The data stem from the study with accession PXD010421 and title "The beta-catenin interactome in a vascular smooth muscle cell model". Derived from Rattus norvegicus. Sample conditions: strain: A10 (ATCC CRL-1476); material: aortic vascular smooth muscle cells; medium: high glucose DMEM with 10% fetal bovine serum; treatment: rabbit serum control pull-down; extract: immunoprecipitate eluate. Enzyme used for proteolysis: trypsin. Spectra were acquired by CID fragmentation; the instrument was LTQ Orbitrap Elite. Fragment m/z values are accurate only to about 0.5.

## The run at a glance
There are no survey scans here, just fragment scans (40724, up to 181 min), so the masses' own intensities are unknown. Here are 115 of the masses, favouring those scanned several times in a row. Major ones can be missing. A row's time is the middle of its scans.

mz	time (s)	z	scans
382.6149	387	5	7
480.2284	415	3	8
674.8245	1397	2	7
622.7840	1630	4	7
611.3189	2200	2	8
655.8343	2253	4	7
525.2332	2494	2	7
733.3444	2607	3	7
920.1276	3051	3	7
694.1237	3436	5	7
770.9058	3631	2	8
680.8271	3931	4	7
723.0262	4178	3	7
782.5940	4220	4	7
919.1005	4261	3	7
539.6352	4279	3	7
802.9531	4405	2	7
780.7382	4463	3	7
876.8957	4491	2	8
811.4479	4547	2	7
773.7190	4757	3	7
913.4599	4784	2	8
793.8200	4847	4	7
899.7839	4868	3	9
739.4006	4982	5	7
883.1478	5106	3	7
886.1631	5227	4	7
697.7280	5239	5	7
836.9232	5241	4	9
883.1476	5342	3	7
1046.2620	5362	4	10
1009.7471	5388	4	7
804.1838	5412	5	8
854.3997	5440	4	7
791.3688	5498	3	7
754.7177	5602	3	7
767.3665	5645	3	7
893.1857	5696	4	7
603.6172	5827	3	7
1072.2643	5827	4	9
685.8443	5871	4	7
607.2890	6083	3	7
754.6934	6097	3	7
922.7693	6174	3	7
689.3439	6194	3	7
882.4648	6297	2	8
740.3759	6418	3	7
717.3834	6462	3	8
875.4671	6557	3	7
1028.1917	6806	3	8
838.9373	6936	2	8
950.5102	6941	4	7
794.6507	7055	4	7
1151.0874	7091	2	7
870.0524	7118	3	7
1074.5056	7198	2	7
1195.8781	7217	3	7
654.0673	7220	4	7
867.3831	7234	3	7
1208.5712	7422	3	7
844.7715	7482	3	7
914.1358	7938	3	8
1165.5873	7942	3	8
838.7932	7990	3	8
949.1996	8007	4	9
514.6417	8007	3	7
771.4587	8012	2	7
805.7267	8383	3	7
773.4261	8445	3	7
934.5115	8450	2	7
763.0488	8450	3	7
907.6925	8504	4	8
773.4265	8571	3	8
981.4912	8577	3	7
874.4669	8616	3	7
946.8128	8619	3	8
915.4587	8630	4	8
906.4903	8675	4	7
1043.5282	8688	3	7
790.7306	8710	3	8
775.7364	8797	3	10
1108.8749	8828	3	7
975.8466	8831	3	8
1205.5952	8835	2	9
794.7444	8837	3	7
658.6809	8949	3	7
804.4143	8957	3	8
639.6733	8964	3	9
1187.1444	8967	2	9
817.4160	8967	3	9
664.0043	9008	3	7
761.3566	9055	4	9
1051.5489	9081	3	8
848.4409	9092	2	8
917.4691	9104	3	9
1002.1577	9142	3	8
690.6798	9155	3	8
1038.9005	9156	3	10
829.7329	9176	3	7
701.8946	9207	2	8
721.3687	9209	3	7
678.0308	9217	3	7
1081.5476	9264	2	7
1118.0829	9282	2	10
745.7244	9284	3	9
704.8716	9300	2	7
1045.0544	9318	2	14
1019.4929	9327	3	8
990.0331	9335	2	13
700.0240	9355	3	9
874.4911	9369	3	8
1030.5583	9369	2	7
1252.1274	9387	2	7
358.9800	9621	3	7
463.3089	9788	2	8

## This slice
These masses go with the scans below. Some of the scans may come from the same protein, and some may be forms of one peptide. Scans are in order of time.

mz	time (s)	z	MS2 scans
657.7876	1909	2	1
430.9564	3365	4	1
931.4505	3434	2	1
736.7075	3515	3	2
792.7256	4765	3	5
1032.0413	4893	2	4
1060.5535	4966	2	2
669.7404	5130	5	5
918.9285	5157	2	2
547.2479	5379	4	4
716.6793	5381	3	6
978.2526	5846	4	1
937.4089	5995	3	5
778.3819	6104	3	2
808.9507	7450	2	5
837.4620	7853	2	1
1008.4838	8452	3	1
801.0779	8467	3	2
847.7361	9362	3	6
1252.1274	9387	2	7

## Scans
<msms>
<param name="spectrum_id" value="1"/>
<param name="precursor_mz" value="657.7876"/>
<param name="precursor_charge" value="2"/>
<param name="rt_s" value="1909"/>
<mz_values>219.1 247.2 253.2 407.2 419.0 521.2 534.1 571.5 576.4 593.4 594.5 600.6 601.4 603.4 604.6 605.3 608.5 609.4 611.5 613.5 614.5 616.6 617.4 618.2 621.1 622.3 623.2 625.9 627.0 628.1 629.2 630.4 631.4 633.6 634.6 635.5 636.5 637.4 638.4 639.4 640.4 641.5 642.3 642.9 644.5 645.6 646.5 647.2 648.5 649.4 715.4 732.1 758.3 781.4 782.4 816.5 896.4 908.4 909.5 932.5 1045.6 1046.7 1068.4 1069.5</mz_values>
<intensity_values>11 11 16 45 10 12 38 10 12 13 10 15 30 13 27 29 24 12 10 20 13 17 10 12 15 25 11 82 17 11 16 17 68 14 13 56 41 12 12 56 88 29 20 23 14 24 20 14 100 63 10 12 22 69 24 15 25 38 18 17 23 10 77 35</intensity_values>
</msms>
Ranked matches:
1. M(+15.99)VGDDPYNPYK [almost certain]
Annotated peaks: a2 (219.1), b2 (247.2), y3 (407.2), b4 (419.0), y4 (521.2), b5 (534.1), b6 (631.4), p-H2O^2 (648.5), y6 (781.4), y6 M+1 (782.4), y7 (896.4), b8 (908.4), b8 M+1 (909.5), y9 (1068.4), y9 M+1 (1069.5)

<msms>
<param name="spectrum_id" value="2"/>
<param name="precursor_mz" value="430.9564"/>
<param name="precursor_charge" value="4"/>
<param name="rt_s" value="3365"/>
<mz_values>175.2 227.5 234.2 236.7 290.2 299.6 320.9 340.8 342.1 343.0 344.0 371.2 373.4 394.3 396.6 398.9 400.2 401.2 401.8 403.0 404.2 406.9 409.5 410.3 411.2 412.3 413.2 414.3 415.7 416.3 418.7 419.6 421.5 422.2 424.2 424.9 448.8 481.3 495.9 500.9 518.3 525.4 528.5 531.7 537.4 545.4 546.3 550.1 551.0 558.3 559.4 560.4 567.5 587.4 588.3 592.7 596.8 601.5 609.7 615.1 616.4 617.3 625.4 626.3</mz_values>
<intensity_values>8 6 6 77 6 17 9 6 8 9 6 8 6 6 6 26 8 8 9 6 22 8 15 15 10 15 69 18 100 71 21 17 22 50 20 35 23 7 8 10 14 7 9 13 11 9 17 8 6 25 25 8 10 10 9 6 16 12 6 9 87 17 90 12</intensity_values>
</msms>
Ranked matches:
1. ETNLESLPLVDTHSK + a calcium ion in place of two protons (+37.947 Da) (site open) [highly likely]
Annotated peaks: y2 (234.2), y4^2 (236.7), y3 (371.2), y7^2 (400.2), b7^2 (413.2), y11^3 (422.2), y8^2 (448.8), b9^2 (518.3), y5 (587.4), b11-H2O^2 (616.4), b11^2 (625.4)

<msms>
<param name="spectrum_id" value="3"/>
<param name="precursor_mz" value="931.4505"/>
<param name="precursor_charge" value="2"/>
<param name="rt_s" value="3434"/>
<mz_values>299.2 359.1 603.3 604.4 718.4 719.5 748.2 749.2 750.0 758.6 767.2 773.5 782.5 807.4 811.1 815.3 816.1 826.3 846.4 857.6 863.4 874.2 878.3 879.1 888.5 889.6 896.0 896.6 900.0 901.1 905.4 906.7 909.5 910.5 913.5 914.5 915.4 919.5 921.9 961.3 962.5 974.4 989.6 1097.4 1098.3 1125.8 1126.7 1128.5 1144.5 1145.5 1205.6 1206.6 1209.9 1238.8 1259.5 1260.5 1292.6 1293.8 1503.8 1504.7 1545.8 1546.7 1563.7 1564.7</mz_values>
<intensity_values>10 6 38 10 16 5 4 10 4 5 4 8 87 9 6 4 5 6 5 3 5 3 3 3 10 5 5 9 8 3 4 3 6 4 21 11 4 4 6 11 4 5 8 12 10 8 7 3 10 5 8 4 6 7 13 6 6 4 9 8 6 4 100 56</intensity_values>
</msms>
Ranked matches:
1. (+57.02)-LQPSSSSETGLDPFPSR [highly likely]
Annotated peaks: b2 (299.2), y3 (359.1), y5 (603.3), y5 M+1 (604.4), y6 (718.4), y6 M+1 (719.5), y15-H2O^2 (773.5), y15^2 (782.5), y16^2 (846.4), y8 (888.5), y8 M+1 (889.6), b9 (974.4), y9 (989.6), b11 (1144.5), b11 M+1 (1145.5), y11 (1205.6), y11 M+1 (1206.6), b12 (1259.5), b12 M+1 (1260.5), y12 (1292.6), y12 M+1 (1293.8), b14 (1503.8), b14 M+1 (1504.7), y15-H2O (1545.8), y15 (1563.7), y15 M+1 (1564.7)

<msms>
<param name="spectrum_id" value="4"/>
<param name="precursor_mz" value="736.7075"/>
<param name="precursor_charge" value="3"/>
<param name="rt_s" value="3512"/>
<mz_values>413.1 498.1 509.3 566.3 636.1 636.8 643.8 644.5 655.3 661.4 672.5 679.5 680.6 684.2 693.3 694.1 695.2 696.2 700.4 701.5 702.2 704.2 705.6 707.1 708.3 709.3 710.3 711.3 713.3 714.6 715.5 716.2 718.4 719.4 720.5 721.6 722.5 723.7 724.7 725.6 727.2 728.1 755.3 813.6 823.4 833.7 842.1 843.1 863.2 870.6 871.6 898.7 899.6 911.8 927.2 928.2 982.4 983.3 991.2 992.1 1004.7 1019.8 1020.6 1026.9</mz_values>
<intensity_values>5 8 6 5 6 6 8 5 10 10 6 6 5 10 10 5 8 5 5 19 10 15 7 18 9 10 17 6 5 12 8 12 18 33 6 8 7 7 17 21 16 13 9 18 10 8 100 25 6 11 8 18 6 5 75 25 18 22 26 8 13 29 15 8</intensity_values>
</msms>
Ranked matches:
1. (+57.02)-LGQGIGPIHLNEVQC(+57.02)TGTEK [more likely than not]
Annotated peaks: b4 (413.1), b5-NH3 (509.3), b6-NH3 (566.3), b12^2 (643.8), b13^2 (693.3), y6 (695.2), y14^2 (813.6), y7 (823.4), y15^2 (842.1), y16^2 (898.7), y17^2 (927.2), y18^2 (991.2), y19^2 (1019.8)

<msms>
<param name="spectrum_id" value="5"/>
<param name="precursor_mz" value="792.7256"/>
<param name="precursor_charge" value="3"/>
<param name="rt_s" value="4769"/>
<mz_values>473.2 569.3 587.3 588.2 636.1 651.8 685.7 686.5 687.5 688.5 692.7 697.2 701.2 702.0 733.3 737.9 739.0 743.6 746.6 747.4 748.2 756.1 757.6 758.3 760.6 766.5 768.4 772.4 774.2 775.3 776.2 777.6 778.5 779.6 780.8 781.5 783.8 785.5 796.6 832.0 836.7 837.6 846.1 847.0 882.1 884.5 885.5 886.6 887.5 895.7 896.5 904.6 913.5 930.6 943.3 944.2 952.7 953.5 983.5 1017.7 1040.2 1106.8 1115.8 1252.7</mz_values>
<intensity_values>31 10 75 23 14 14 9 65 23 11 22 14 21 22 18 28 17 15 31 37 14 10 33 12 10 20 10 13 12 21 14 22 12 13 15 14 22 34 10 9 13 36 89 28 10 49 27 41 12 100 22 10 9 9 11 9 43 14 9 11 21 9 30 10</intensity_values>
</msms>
Ranked matches:
1. (+57.02)-GHFEAFGTLTDC(+57.02)VVVVNPQTK [about even]
2. GH(+57.02)FEAFGTLTDC(+57.02)VVVVNPQTK [less likely]
3. GHFE(+57.02)AFGTLTDC(+57.02)VVVVNPQTK [less likely]
The doubt is over which residue is modified.
Annotated peaks for the first candidate: y4 (473.2), y5-H2O (569.3), y5 (587.3), y5 M+1 (588.2), y6 (686.5), y6 M+1 (687.5), b13^2 or b6 (746.6), y7 (785.5), b14^2 (796.6), b15^2 (846.1), y8 (884.5), y8 M+1 (885.5), b16-H2O^2 (886.6), b16^2 (895.7), b8 (904.6), b17^2 (952.7), y9 (983.5), b20^2 (1115.8)

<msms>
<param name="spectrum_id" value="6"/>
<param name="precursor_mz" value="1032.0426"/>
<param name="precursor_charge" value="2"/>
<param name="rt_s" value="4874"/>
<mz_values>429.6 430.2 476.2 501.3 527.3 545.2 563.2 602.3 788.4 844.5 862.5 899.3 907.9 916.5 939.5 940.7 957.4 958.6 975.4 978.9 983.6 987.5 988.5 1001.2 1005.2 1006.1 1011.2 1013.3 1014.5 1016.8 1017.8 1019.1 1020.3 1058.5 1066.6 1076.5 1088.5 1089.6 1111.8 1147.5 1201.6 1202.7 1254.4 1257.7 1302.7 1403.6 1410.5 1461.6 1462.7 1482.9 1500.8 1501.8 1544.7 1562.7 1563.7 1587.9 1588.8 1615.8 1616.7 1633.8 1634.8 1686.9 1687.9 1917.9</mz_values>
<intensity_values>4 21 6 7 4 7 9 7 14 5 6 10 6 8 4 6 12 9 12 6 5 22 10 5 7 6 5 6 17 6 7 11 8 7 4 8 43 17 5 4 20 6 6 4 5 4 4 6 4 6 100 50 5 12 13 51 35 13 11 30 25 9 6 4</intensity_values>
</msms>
Ranked matches:
1. FTQVSPTTLTAQWTAPSVK [almost certain]
Annotated peaks: y4 (430.2), b4 (476.2), y5 (501.3), b5-H2O (545.2), b5 (563.2), y6 (602.3), y7 (788.4), b8 (862.5), y17^2 (907.9), y8 (916.5), b9-H2O (957.4), b9 (975.4), y9 (987.5), y9 M+1 (988.5), b10-H2O (1058.5), b10 (1076.5), y10 (1088.5), y10 M+1 (1089.6), b11 (1147.5), y11 (1201.6), y11 M+1 (1202.7), b12-H2O (1257.7), y12 (1302.7), y13 (1403.6), b13 (1461.6), b13 M+1 (1462.7), y14-H2O (1482.9), y14 (1500.8), y14 M+1 (1501.8), b14-H2O (1544.7), b14 (1562.7), b14 M+1 (1563.7), y15 (1587.9), y15 M+1 (1588.8), b15-H2O (1615.8), b15 (1633.8), b15 M+1 (1634.8), y16 (1686.9), y16 M+1 (1687.9)

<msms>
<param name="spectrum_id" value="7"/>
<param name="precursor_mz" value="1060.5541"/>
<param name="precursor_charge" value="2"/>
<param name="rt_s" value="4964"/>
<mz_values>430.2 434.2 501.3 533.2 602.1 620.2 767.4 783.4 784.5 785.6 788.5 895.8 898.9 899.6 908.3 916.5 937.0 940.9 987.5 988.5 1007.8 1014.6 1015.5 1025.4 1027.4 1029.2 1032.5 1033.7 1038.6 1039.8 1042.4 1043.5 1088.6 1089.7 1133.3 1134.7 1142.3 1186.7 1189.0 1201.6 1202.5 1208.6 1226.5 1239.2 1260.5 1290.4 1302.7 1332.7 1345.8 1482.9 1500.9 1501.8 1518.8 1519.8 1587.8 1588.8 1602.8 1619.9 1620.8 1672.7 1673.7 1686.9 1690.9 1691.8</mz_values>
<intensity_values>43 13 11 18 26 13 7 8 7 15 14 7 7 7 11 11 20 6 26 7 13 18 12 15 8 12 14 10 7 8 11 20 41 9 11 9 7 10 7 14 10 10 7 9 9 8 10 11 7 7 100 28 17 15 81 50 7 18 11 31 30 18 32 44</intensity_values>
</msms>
Compared with scan 6, this peptide measures about 57.02 Da heavier. Recurring here: that scan's y9, y10, y11, y12, y14, y15, y16 and y17^2. Shifted by that mass: that scan's b4 to 533.2, b5 to 620.2, b9 to 1032.5, b13 to 1518.8, b14 to 1619.9.
Ranked matches:
1. (+57.02)-FTQVSPTTLTAQWTAPSVK [more likely than not]
Annotated peaks: y4 (430.2), b3 (434.2), y5 (501.3), b4 (533.2), b5 (620.2), y15-H2O^2 (785.6), y7 (788.5), y17-H2O^2 (898.9), y17^2 (908.3), y8 (916.5), y9 (987.5), y9 M+1 (988.5), b9-H2O (1014.6), b9 (1032.5), b9 M+1 (1033.7), y10 (1088.6), y10 M+1 (1089.7), y11 (1201.6), y11 M+1 (1202.5), y12 (1302.7), b12 (1332.7), y14-H2O (1482.9), y14 (1500.9), y14 M+1 (1501.8), b13 (1518.8), b13 M+1 (1519.8), y15 (1587.8), y15 M+1 (1588.8), b14-NH3 (1602.8), b14 (1619.9), b14 M+1 (1620.8), y16 (1686.9), b15 (1690.9)

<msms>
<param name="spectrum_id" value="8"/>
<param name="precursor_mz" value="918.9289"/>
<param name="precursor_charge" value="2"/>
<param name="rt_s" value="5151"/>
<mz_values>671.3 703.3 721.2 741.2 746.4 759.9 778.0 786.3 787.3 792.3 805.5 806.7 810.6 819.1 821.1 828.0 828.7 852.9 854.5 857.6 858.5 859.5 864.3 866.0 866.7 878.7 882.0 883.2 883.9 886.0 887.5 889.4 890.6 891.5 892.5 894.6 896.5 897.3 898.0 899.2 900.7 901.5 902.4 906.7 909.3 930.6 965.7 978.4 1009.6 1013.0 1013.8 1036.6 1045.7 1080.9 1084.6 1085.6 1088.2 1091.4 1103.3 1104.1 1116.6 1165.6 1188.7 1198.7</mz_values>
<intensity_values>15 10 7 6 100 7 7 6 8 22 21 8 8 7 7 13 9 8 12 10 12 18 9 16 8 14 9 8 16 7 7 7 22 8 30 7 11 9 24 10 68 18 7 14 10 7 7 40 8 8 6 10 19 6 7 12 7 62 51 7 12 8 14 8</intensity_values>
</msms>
Ranked matches:
1. (+42.01)-SDEFSLADALPEQSSAK [highly likely]
Annotated peaks: b6-H2O (703.3), y7 (746.4), b7 (792.3), y16^2 (854.5), y8 (859.5), b8-H2O (889.4), y9 (930.6), b9 (978.4), y10 (1045.7), b10 (1091.4), y11 (1116.6)

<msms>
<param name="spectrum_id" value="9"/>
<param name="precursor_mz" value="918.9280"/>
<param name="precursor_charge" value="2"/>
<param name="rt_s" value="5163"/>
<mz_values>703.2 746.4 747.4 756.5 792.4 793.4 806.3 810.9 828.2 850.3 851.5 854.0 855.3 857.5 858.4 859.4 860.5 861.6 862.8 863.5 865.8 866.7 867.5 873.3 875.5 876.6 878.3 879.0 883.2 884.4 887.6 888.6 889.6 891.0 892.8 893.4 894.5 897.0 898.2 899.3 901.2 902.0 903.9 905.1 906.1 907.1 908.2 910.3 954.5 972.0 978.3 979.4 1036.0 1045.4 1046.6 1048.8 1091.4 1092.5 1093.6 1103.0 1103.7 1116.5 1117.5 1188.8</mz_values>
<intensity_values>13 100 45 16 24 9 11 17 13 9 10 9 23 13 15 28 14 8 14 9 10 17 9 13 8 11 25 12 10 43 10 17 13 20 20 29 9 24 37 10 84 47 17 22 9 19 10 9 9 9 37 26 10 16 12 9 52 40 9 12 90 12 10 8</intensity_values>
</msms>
The same precursor as scan 8 and at about the same time. Shared peaks include scan 8's b7, b9, b10, y7, y8, y10 and y11.
Ranked matches:
1. (+42.01)-SDEFSLADALPEQSSAK [highly likely]
Annotated peaks: b6-H2O (703.2), y7 (746.4), y7 M+1 (747.4), b7 (792.4), b7 M+1 (793.4), y8 (859.4), y8 M+1 (860.5), b9 (978.3), b9 M+1 (979.4), y10 (1045.4), y10 M+1 (1046.6), b10 (1091.4), b10 M+1 (1092.5), y11 (1116.5), y11 M+1 (1117.5)

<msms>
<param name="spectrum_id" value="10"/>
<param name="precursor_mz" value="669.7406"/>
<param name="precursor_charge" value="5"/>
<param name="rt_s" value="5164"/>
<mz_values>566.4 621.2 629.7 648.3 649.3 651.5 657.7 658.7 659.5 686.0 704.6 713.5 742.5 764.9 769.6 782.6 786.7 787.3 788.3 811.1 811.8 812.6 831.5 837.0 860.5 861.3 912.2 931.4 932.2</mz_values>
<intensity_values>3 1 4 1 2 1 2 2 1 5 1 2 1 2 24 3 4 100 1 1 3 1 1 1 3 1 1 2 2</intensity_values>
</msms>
Ranked matches: no peptide assigned

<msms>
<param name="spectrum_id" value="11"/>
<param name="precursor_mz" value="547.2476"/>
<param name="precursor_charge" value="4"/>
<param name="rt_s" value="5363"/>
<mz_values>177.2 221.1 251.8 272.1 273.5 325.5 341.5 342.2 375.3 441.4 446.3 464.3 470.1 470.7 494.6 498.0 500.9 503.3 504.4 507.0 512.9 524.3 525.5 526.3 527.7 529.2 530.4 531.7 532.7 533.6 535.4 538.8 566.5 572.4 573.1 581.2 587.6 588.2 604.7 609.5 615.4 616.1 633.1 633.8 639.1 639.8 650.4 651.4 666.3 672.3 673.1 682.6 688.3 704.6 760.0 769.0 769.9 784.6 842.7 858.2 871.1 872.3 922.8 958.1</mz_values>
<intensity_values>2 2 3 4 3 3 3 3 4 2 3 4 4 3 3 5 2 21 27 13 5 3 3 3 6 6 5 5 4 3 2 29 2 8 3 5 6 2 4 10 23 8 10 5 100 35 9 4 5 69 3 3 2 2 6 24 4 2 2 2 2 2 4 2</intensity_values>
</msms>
Ranked matches:
1. GDVAEGDLIEHFSQFGAVEK plus a calcium ion in place of two protons (+37.947 Da), site not determined [highly likely]
Annotated peaks: b3 (272.1), y3 (375.3), y4 (446.3), y5 (503.3), y9^2 (507.0), b6 (529.2), y15^3 (572.4), y16-H2O^3 (609.5), y16^3 (615.4), y17^3 (639.1), y11^2 (639.8), y6 (650.4), y6 M+1 (651.4), y18^3 (672.3), b14^2 (769.0), y17^2 (958.1)

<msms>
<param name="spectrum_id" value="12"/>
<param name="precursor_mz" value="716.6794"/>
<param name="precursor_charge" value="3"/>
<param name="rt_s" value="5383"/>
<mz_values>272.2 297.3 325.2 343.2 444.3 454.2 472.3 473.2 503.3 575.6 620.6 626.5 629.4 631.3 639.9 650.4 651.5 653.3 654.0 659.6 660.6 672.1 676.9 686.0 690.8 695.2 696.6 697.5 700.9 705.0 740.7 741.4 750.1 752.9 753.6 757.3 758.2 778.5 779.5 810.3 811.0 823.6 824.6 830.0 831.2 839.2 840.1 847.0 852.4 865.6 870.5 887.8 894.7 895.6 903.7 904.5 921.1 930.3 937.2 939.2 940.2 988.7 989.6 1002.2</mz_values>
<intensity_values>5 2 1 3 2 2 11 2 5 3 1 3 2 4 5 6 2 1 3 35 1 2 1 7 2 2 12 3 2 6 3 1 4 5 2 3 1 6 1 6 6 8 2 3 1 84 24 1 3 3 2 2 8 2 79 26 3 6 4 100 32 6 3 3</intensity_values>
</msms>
Against scan 11, this peptide measures about 37.94 Da lighter. Shared peaks include scan 11's b3, y5, y6 and y11^2. Shifted by that mass, divided by the ion's charge: that scan's b14^2 to 750.1, y17^2 to 939.2, y18^3 to 659.6.
Ranked matches:
1. GDVAEGDLIEHFSQFGAVEK [almost certain]
Annotated peaks: b3 (272.2), b4 (343.2), b5 (472.3), b5 M+1 (473.2), y5 (503.3), y10^2 (575.6), y11^2 (639.9), y6 (650.4), y6 M+1 (651.5), y18^3 (659.6), b13^2 (686.0), y12^2 (696.6), b14^2 (750.1), y13^2 (752.9), y7 (778.5), y7 M+1 (779.5), b15^2 (823.6), y15^2 (839.2), y8 (865.6), b9 (870.5), y16-H2O^2 (894.7), y16^2 (903.7), b18^2 (937.2), y17^2 (939.2), y18^2 (988.7)

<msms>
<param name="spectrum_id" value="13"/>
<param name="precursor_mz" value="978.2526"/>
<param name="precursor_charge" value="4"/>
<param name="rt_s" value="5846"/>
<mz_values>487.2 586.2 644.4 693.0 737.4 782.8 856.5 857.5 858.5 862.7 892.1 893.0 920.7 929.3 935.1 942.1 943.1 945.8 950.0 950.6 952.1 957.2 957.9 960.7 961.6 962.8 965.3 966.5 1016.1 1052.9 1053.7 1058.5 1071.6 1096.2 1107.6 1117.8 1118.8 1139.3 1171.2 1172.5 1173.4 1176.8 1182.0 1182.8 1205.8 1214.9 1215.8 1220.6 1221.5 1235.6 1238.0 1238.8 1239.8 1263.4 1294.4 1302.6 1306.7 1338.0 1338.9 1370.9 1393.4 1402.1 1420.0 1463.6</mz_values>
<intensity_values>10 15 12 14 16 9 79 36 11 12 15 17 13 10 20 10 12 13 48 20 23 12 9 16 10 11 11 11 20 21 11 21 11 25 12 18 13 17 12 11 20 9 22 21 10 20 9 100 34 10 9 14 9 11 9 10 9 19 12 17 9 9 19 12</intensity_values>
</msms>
Ranked matches:
1. LHDEEIQELQAQIQ(+0.98)EQHVQIDVDVSKPDLTAALR [less likely]
2. LHDEEIQELQAQIQEQ(+0.98)HVQIDVDVSKPDLTAALR [less likely]
3. LHDEEIQELQAQ(+0.98)IQEQHVQIDVDVSKPDLTAALR [less likely]
4. LHDEEIQELQAQIQEQHVQ(+0.98)IDVDVSKPDLTAALR [less likely]
The doubt is over which residue is modified.
Annotated peaks for the first candidate: y6 (644.4), y13^2 (693.0), b6 (737.4), y8 (856.5), y8 M+1 (857.5), y17^2 (920.7), y9-H2O or a8 (966.5), y27^3 (1016.1), y10 (1071.6), b9 (1107.6), y20^2 (1117.8), y32^3 (1220.6), b10 (1235.6), y22^2 (1238.8), y23^2 (1302.6), b11 (1306.7), b23^2 (1370.9)

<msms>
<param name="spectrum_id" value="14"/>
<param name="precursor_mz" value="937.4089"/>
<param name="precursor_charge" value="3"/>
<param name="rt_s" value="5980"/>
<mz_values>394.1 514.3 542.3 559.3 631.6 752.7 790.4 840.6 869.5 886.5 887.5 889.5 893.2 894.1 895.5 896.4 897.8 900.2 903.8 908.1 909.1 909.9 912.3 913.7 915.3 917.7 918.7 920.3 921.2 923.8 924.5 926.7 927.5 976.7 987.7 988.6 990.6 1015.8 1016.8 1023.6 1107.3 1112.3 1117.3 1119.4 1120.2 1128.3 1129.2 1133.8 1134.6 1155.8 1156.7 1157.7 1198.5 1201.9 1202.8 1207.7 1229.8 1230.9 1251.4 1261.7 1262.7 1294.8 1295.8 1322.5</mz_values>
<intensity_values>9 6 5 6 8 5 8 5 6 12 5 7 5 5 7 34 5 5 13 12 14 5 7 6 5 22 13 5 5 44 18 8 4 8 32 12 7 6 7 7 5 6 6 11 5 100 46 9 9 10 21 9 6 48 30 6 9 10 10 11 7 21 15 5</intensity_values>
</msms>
Ranked matches:
1. SKPADSDSDDDPLEAFMAEVEDQAAR as its M+1 isotope [more likely than not]
Annotated peaks: b9-NH3 (886.5), b9-NH3 M+1 (887.5), y16^2 (896.4), b9 (903.8), y8 (917.7), y8 M+1 (918.7), b11 (1133.8), b12 (1230.9)

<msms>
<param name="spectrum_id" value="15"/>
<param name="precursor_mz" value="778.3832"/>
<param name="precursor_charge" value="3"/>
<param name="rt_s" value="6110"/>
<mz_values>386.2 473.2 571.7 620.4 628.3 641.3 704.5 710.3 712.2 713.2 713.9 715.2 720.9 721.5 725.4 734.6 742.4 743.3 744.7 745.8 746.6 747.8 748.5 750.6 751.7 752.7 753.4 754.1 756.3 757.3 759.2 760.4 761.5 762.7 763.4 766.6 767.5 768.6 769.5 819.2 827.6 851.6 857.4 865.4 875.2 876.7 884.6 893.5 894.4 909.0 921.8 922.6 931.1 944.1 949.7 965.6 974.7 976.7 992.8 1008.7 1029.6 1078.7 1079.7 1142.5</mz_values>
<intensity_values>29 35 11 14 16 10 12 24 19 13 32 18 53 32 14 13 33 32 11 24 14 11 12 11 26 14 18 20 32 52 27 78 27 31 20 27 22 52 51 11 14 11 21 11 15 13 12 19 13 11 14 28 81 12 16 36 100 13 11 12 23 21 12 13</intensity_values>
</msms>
Ranked matches:
1. (+57.02)-HLYTLDGGDIINALC(+57.02)FSPNR [about even]
2. H(+57.02)LYTLDGGDIINALC(+57.02)FSPNR [less likely]
3. HLYTLDGGD(+57.02)IINALC(+57.02)FSPNR [less likely]
The doubt is over which residue is modified.
Annotated peaks for the first candidate: y3 (386.2), y4 (473.2), b10^2 (571.7), y5 (620.4), b11^2 (628.3), y12^2 (710.3), b13^2 (720.9), b7 or b15^2 (857.4), y7 (893.5), y7 M+1 (894.4), b16^2 (931.1), b17-H2O^2 (965.6), b17^2 (974.7), b9 (1029.6), y9 (1078.7), y9 M+1 (1079.7), b10 (1142.5)

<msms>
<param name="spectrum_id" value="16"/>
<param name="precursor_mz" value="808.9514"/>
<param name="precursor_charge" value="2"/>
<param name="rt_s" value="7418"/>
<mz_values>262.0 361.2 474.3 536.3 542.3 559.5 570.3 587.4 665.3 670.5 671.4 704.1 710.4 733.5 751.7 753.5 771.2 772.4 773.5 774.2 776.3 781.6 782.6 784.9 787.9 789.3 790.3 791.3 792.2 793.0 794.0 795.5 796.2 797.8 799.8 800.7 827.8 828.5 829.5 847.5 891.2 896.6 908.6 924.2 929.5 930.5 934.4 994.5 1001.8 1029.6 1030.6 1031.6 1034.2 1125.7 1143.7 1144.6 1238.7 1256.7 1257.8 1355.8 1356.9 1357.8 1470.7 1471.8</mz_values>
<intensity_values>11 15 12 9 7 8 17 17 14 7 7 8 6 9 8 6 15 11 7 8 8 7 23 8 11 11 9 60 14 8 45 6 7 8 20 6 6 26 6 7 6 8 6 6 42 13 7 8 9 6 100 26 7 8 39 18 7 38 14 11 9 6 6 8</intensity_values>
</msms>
Ranked matches:
1. FNVLLTTYEYIIK [almost certain]
Annotated peaks: b2 (262.0), b3 (361.2), b4 (474.3), y4 (536.3), a5 (559.5), b5-NH3 (570.3), b5 (587.4), y5 (665.3), b6-H2O (670.5), b6-NH3 (671.4), b7 (789.3), p-H2O^2 (799.8), y6 (828.5), y6 M+1 (829.5), y7 (929.5), y7 M+1 (930.5), b8-H2O (934.4), y8 (1030.6), y8 M+1 (1031.6), y9-H2O (1125.7), y9 (1143.7), y9 M+1 (1144.6), y10-H2O (1238.7), y10 (1256.7), y10 M+1 (1257.8), y11 (1355.8), y11 M+1 (1356.9), b12 (1470.7)

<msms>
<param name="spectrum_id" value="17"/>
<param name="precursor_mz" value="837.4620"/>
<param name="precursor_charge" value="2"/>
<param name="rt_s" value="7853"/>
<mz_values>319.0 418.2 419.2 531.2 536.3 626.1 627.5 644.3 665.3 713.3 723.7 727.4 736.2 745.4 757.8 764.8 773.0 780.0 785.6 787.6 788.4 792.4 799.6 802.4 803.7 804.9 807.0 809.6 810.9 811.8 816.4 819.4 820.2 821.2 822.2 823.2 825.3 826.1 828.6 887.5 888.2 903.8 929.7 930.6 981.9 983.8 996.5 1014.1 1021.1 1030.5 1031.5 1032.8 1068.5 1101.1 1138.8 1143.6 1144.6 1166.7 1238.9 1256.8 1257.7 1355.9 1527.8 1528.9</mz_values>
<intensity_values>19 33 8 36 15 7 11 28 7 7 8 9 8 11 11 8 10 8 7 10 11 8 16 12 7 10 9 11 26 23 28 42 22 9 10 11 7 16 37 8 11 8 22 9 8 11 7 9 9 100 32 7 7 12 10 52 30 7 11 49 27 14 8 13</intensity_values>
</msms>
Compared with scan 16, the neutral mass is about 57.02 Da heavier. The peaks in common include scan 16's y4, y5, y7, y8, y9, y10 and y11. Moved by the same mass: scan 16's b2 to 319.0, b3 to 418.2, b4 to 531.2, b5 to 644.3, b12 to 1527.8.
Ranked matches:
1. (+57.02)-FNVLLTTYEYIIK [more likely than not]
Annotated peaks: b2 (319.0), b3 (418.2), b3 M+1 (419.2), b4 (531.2), y4 (536.3), b5-NH3 (627.5), b5 (644.3), y5 (665.3), b6-H2O (727.4), b6 (745.4), y7 (929.7), y7 M+1 (930.6), y8 (1030.5), y8 M+1 (1031.5), b9 (1138.8), y9 (1143.6), y9 M+1 (1144.6), y10 (1256.8), y10 M+1 (1257.7), y11 (1355.9), b12 (1527.8)

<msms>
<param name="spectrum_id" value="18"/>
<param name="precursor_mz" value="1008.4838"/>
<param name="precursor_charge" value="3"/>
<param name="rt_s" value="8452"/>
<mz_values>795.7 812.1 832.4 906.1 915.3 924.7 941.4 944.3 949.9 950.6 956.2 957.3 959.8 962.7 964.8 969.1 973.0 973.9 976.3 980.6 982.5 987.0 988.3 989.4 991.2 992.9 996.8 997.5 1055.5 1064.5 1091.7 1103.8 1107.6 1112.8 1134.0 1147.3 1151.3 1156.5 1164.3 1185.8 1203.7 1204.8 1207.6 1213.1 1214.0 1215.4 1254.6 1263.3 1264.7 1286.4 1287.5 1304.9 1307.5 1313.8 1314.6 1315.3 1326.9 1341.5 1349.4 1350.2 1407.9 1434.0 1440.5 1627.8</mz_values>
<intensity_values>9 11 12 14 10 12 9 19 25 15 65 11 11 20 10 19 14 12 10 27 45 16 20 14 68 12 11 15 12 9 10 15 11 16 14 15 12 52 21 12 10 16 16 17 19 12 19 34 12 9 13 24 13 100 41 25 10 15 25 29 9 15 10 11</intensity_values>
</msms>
Ranked matches:
1. TGPAATTLSDTAAAESLVDSSEVTVIGFFK plus a calcium ion in place of two protons (+37.947 Da), site not determined [less likely]
Annotated peaks: b21^2 (992.9), y21^2 (1112.8), y22^2 (1156.5), y24^2 (1263.3), y25^2 (1313.8), y26^2 (1349.4), y15 (1627.8)

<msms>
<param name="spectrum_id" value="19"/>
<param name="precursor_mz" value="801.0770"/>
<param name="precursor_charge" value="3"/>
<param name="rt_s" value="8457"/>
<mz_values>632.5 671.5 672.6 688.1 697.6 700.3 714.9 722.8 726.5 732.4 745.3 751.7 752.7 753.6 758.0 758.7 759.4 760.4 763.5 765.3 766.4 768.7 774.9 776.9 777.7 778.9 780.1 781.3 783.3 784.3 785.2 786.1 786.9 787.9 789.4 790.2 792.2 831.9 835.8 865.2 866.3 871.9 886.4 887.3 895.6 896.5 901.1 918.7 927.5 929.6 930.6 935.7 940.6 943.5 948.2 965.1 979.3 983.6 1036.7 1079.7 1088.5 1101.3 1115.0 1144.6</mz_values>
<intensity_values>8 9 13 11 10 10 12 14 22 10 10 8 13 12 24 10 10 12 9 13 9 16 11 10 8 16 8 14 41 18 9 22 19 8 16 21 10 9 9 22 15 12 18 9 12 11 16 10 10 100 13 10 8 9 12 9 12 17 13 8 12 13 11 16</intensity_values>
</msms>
Ranked matches: no confident match

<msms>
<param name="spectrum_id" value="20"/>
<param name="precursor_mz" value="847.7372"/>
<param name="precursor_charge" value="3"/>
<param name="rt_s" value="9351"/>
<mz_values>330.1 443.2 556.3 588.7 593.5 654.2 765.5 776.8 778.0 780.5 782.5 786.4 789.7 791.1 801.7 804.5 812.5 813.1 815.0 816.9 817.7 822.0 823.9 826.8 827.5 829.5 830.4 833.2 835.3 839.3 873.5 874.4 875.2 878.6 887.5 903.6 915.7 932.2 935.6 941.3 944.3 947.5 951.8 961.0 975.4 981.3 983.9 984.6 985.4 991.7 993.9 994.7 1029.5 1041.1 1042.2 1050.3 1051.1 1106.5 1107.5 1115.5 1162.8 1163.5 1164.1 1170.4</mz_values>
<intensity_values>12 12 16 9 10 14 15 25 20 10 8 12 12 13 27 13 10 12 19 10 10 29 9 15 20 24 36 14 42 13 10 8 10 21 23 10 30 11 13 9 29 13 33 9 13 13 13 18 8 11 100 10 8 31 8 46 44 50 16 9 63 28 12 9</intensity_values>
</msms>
Ranked matches:
1. TDLLIVLSDVEGLFDSPPGSDDAK with a potassium ion in place of a proton (+37.956 Da); the site is not settled [about even]
Annotated peaks: b3 (330.1), b4 (443.2), b5 (556.3), y8 (786.4), b15^2 (835.3), y9 (873.5), b16^2 or y17-H2O^2 (878.6), y17^2 (887.5), y18^2 (944.3), b18^2 (975.4), y19^2 (993.9), y20-H2O^2 (1041.1), y20^2 (1050.3), y21^2 (1106.5), b22^2 (1162.8)

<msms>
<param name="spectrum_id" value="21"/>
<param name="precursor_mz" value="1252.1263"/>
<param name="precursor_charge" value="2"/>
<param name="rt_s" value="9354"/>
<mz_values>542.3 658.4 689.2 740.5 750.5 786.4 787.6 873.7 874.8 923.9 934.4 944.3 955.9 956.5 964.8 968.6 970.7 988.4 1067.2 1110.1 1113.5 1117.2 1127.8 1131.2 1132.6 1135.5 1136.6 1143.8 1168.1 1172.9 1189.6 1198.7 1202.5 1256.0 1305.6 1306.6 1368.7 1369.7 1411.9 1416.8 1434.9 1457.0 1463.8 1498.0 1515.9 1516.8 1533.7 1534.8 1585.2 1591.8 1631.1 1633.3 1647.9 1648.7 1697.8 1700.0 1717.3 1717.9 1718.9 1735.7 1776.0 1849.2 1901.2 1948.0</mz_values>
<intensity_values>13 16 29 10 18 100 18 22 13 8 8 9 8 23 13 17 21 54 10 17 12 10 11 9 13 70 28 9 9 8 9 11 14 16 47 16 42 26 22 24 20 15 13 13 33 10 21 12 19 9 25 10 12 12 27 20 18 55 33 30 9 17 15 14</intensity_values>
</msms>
Ranked matches:
1. TDLLIVLSDVEGLFDSPPGSDDAK [almost certain]
Annotated peaks: y7 (689.2), a7 (740.5), b7-H2O (750.5), y8 (786.4), y9 (873.7), y9 M+1 (874.8), b9 (970.7), y10 (988.4), y11 (1135.5), y11 M+1 (1136.6), b11 (1198.7), y13 (1305.6), y13 M+1 (1306.6), b13 (1368.7), b13 M+1 (1369.7), y14-H2O (1416.8), y14 (1434.9), b14-H2O (1498.0), b14 (1515.9), b14 M+1 (1516.8), y15 (1533.7), y15 M+1 (1534.8), b15 (1631.1), b16-H2O (1700.0), b16 (1717.9), b16 M+1 (1718.9), y17 (1735.7), y19 (1948.0)

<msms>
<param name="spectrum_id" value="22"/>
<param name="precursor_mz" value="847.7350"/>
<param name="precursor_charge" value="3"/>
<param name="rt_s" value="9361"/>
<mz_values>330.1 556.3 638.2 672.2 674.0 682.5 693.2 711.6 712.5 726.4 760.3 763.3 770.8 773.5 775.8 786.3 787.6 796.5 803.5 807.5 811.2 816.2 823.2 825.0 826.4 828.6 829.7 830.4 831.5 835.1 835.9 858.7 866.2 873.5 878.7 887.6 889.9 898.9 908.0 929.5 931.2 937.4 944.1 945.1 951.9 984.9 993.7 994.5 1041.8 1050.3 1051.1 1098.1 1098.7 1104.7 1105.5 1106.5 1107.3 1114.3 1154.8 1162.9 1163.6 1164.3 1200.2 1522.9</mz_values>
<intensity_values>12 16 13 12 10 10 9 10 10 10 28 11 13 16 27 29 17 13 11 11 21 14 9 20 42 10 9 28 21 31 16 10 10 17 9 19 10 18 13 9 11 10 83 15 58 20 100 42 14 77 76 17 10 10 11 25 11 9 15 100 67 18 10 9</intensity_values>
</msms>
Ranked matches: unidentified

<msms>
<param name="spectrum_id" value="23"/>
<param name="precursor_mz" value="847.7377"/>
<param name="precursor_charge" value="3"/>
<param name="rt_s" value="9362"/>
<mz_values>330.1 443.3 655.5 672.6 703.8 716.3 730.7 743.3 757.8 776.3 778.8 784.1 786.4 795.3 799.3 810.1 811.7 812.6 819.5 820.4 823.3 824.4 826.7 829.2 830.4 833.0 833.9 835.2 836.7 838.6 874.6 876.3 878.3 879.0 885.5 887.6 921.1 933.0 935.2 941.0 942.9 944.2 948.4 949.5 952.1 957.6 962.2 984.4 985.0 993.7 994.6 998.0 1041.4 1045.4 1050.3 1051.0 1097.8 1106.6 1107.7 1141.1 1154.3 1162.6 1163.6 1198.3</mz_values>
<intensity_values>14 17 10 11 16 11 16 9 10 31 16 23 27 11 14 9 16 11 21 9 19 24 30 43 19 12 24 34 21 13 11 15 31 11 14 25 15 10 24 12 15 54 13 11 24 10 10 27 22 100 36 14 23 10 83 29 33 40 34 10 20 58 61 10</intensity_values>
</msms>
Ranked matches:
1. TDLLIVLSDVEGLFDSPPGSDDAK + a potassium ion in place of a proton (+37.956 Da) (site open) [about even]
Annotated peaks: b3 (330.1), b4 (443.3), b6 (655.5), y13^2 (672.6), y15^2 (786.4), y8 (824.4), y17^2 (887.6), y18^2 (944.2), y19^2 (993.7), y20^2 (1050.3), y21^2 (1106.6), b22^2 (1162.6), y22^2 (1163.6), b23^2 (1198.3)

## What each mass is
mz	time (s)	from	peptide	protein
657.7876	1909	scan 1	M(+15.99)VGDDPYNPYK	Lox
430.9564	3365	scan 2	ETNLESLPLVDTHSK + a calcium ion in place of two protons (+37.947 Da) (site open)	Vim
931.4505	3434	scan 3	(+57.02)-LQPSSSSETGLDPFPSR	Atxn2l
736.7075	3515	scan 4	(+57.02)-LGQGIGPIHLNEVQC(+57.02)TGTEK (uncertain)	Loxl2, if the peptide is right
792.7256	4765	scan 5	(+57.02)-GHFEAFGTLTDC(+57.02)VVVVNPQTK (only a guess)	Hnrnpa0, if the peptide is right
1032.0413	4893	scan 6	FTQVSPTTLTAQWTAPSVK	Fn1
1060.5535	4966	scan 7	(+57.02)-FTQVSPTTLTAQWTAPSVK (uncertain)	Fn1, if the peptide is right
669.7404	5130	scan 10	unassigned	-
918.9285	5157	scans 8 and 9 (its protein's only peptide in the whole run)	(+42.01)-SDEFSLADALPEQSSAK	Mapk1ip1l (rests on one peptide)
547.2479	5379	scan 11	GDVAEGDLIEHFSQFGAVEK and a calcium ion in place of two protons (+37.947 Da), position not fixed by the fragments	Hnrnpa0
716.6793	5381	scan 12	GDVAEGDLIEHFSQFGAVEK	Hnrnpa0
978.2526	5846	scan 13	LHDEEIQELQAQIQ(+0.98)EQHVQIDVDVSKPDLTAALR (site uncertain)	Vim
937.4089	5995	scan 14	SKPADSDSDDDPLEAFMAEVEDQAAR as its M+1 isotope (uncertain)	Ddx42, if the peptide is right
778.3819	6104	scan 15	(+57.02)-HLYTLDGGDIINALC(+57.02)FSPNR (uncertain)	Rack1, if the peptide is right
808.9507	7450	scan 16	FNVLLTTYEYIIK	Smarca4
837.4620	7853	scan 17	(+57.02)-FNVLLTTYEYIIK (uncertain)	Smarca4, if the peptide is right
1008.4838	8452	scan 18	TGPAATTLSDTAAAESLVDSSEVTVIGFFK + a calcium ion in place of two protons (+37.947 Da) (site open) (only a guess)	P4hb, if the peptide is right
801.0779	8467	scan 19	unassigned	-
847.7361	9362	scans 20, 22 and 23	TDLLIVLSDVEGLFDSPPGSDDAK with a potassium ion in place of a proton (+37.956 Da) (unlocalised) (only a guess)	Aldh18a1, if the peptide is right
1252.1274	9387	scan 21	TDLLIVLSDVEGLFDSPPGSDDAK	Aldh18a1

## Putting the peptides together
- Scans 2 and 13: 2 peptides of Vimentin (Vim, P31000). These scans cover residues 237-270 and 425-439 of its 466 residues.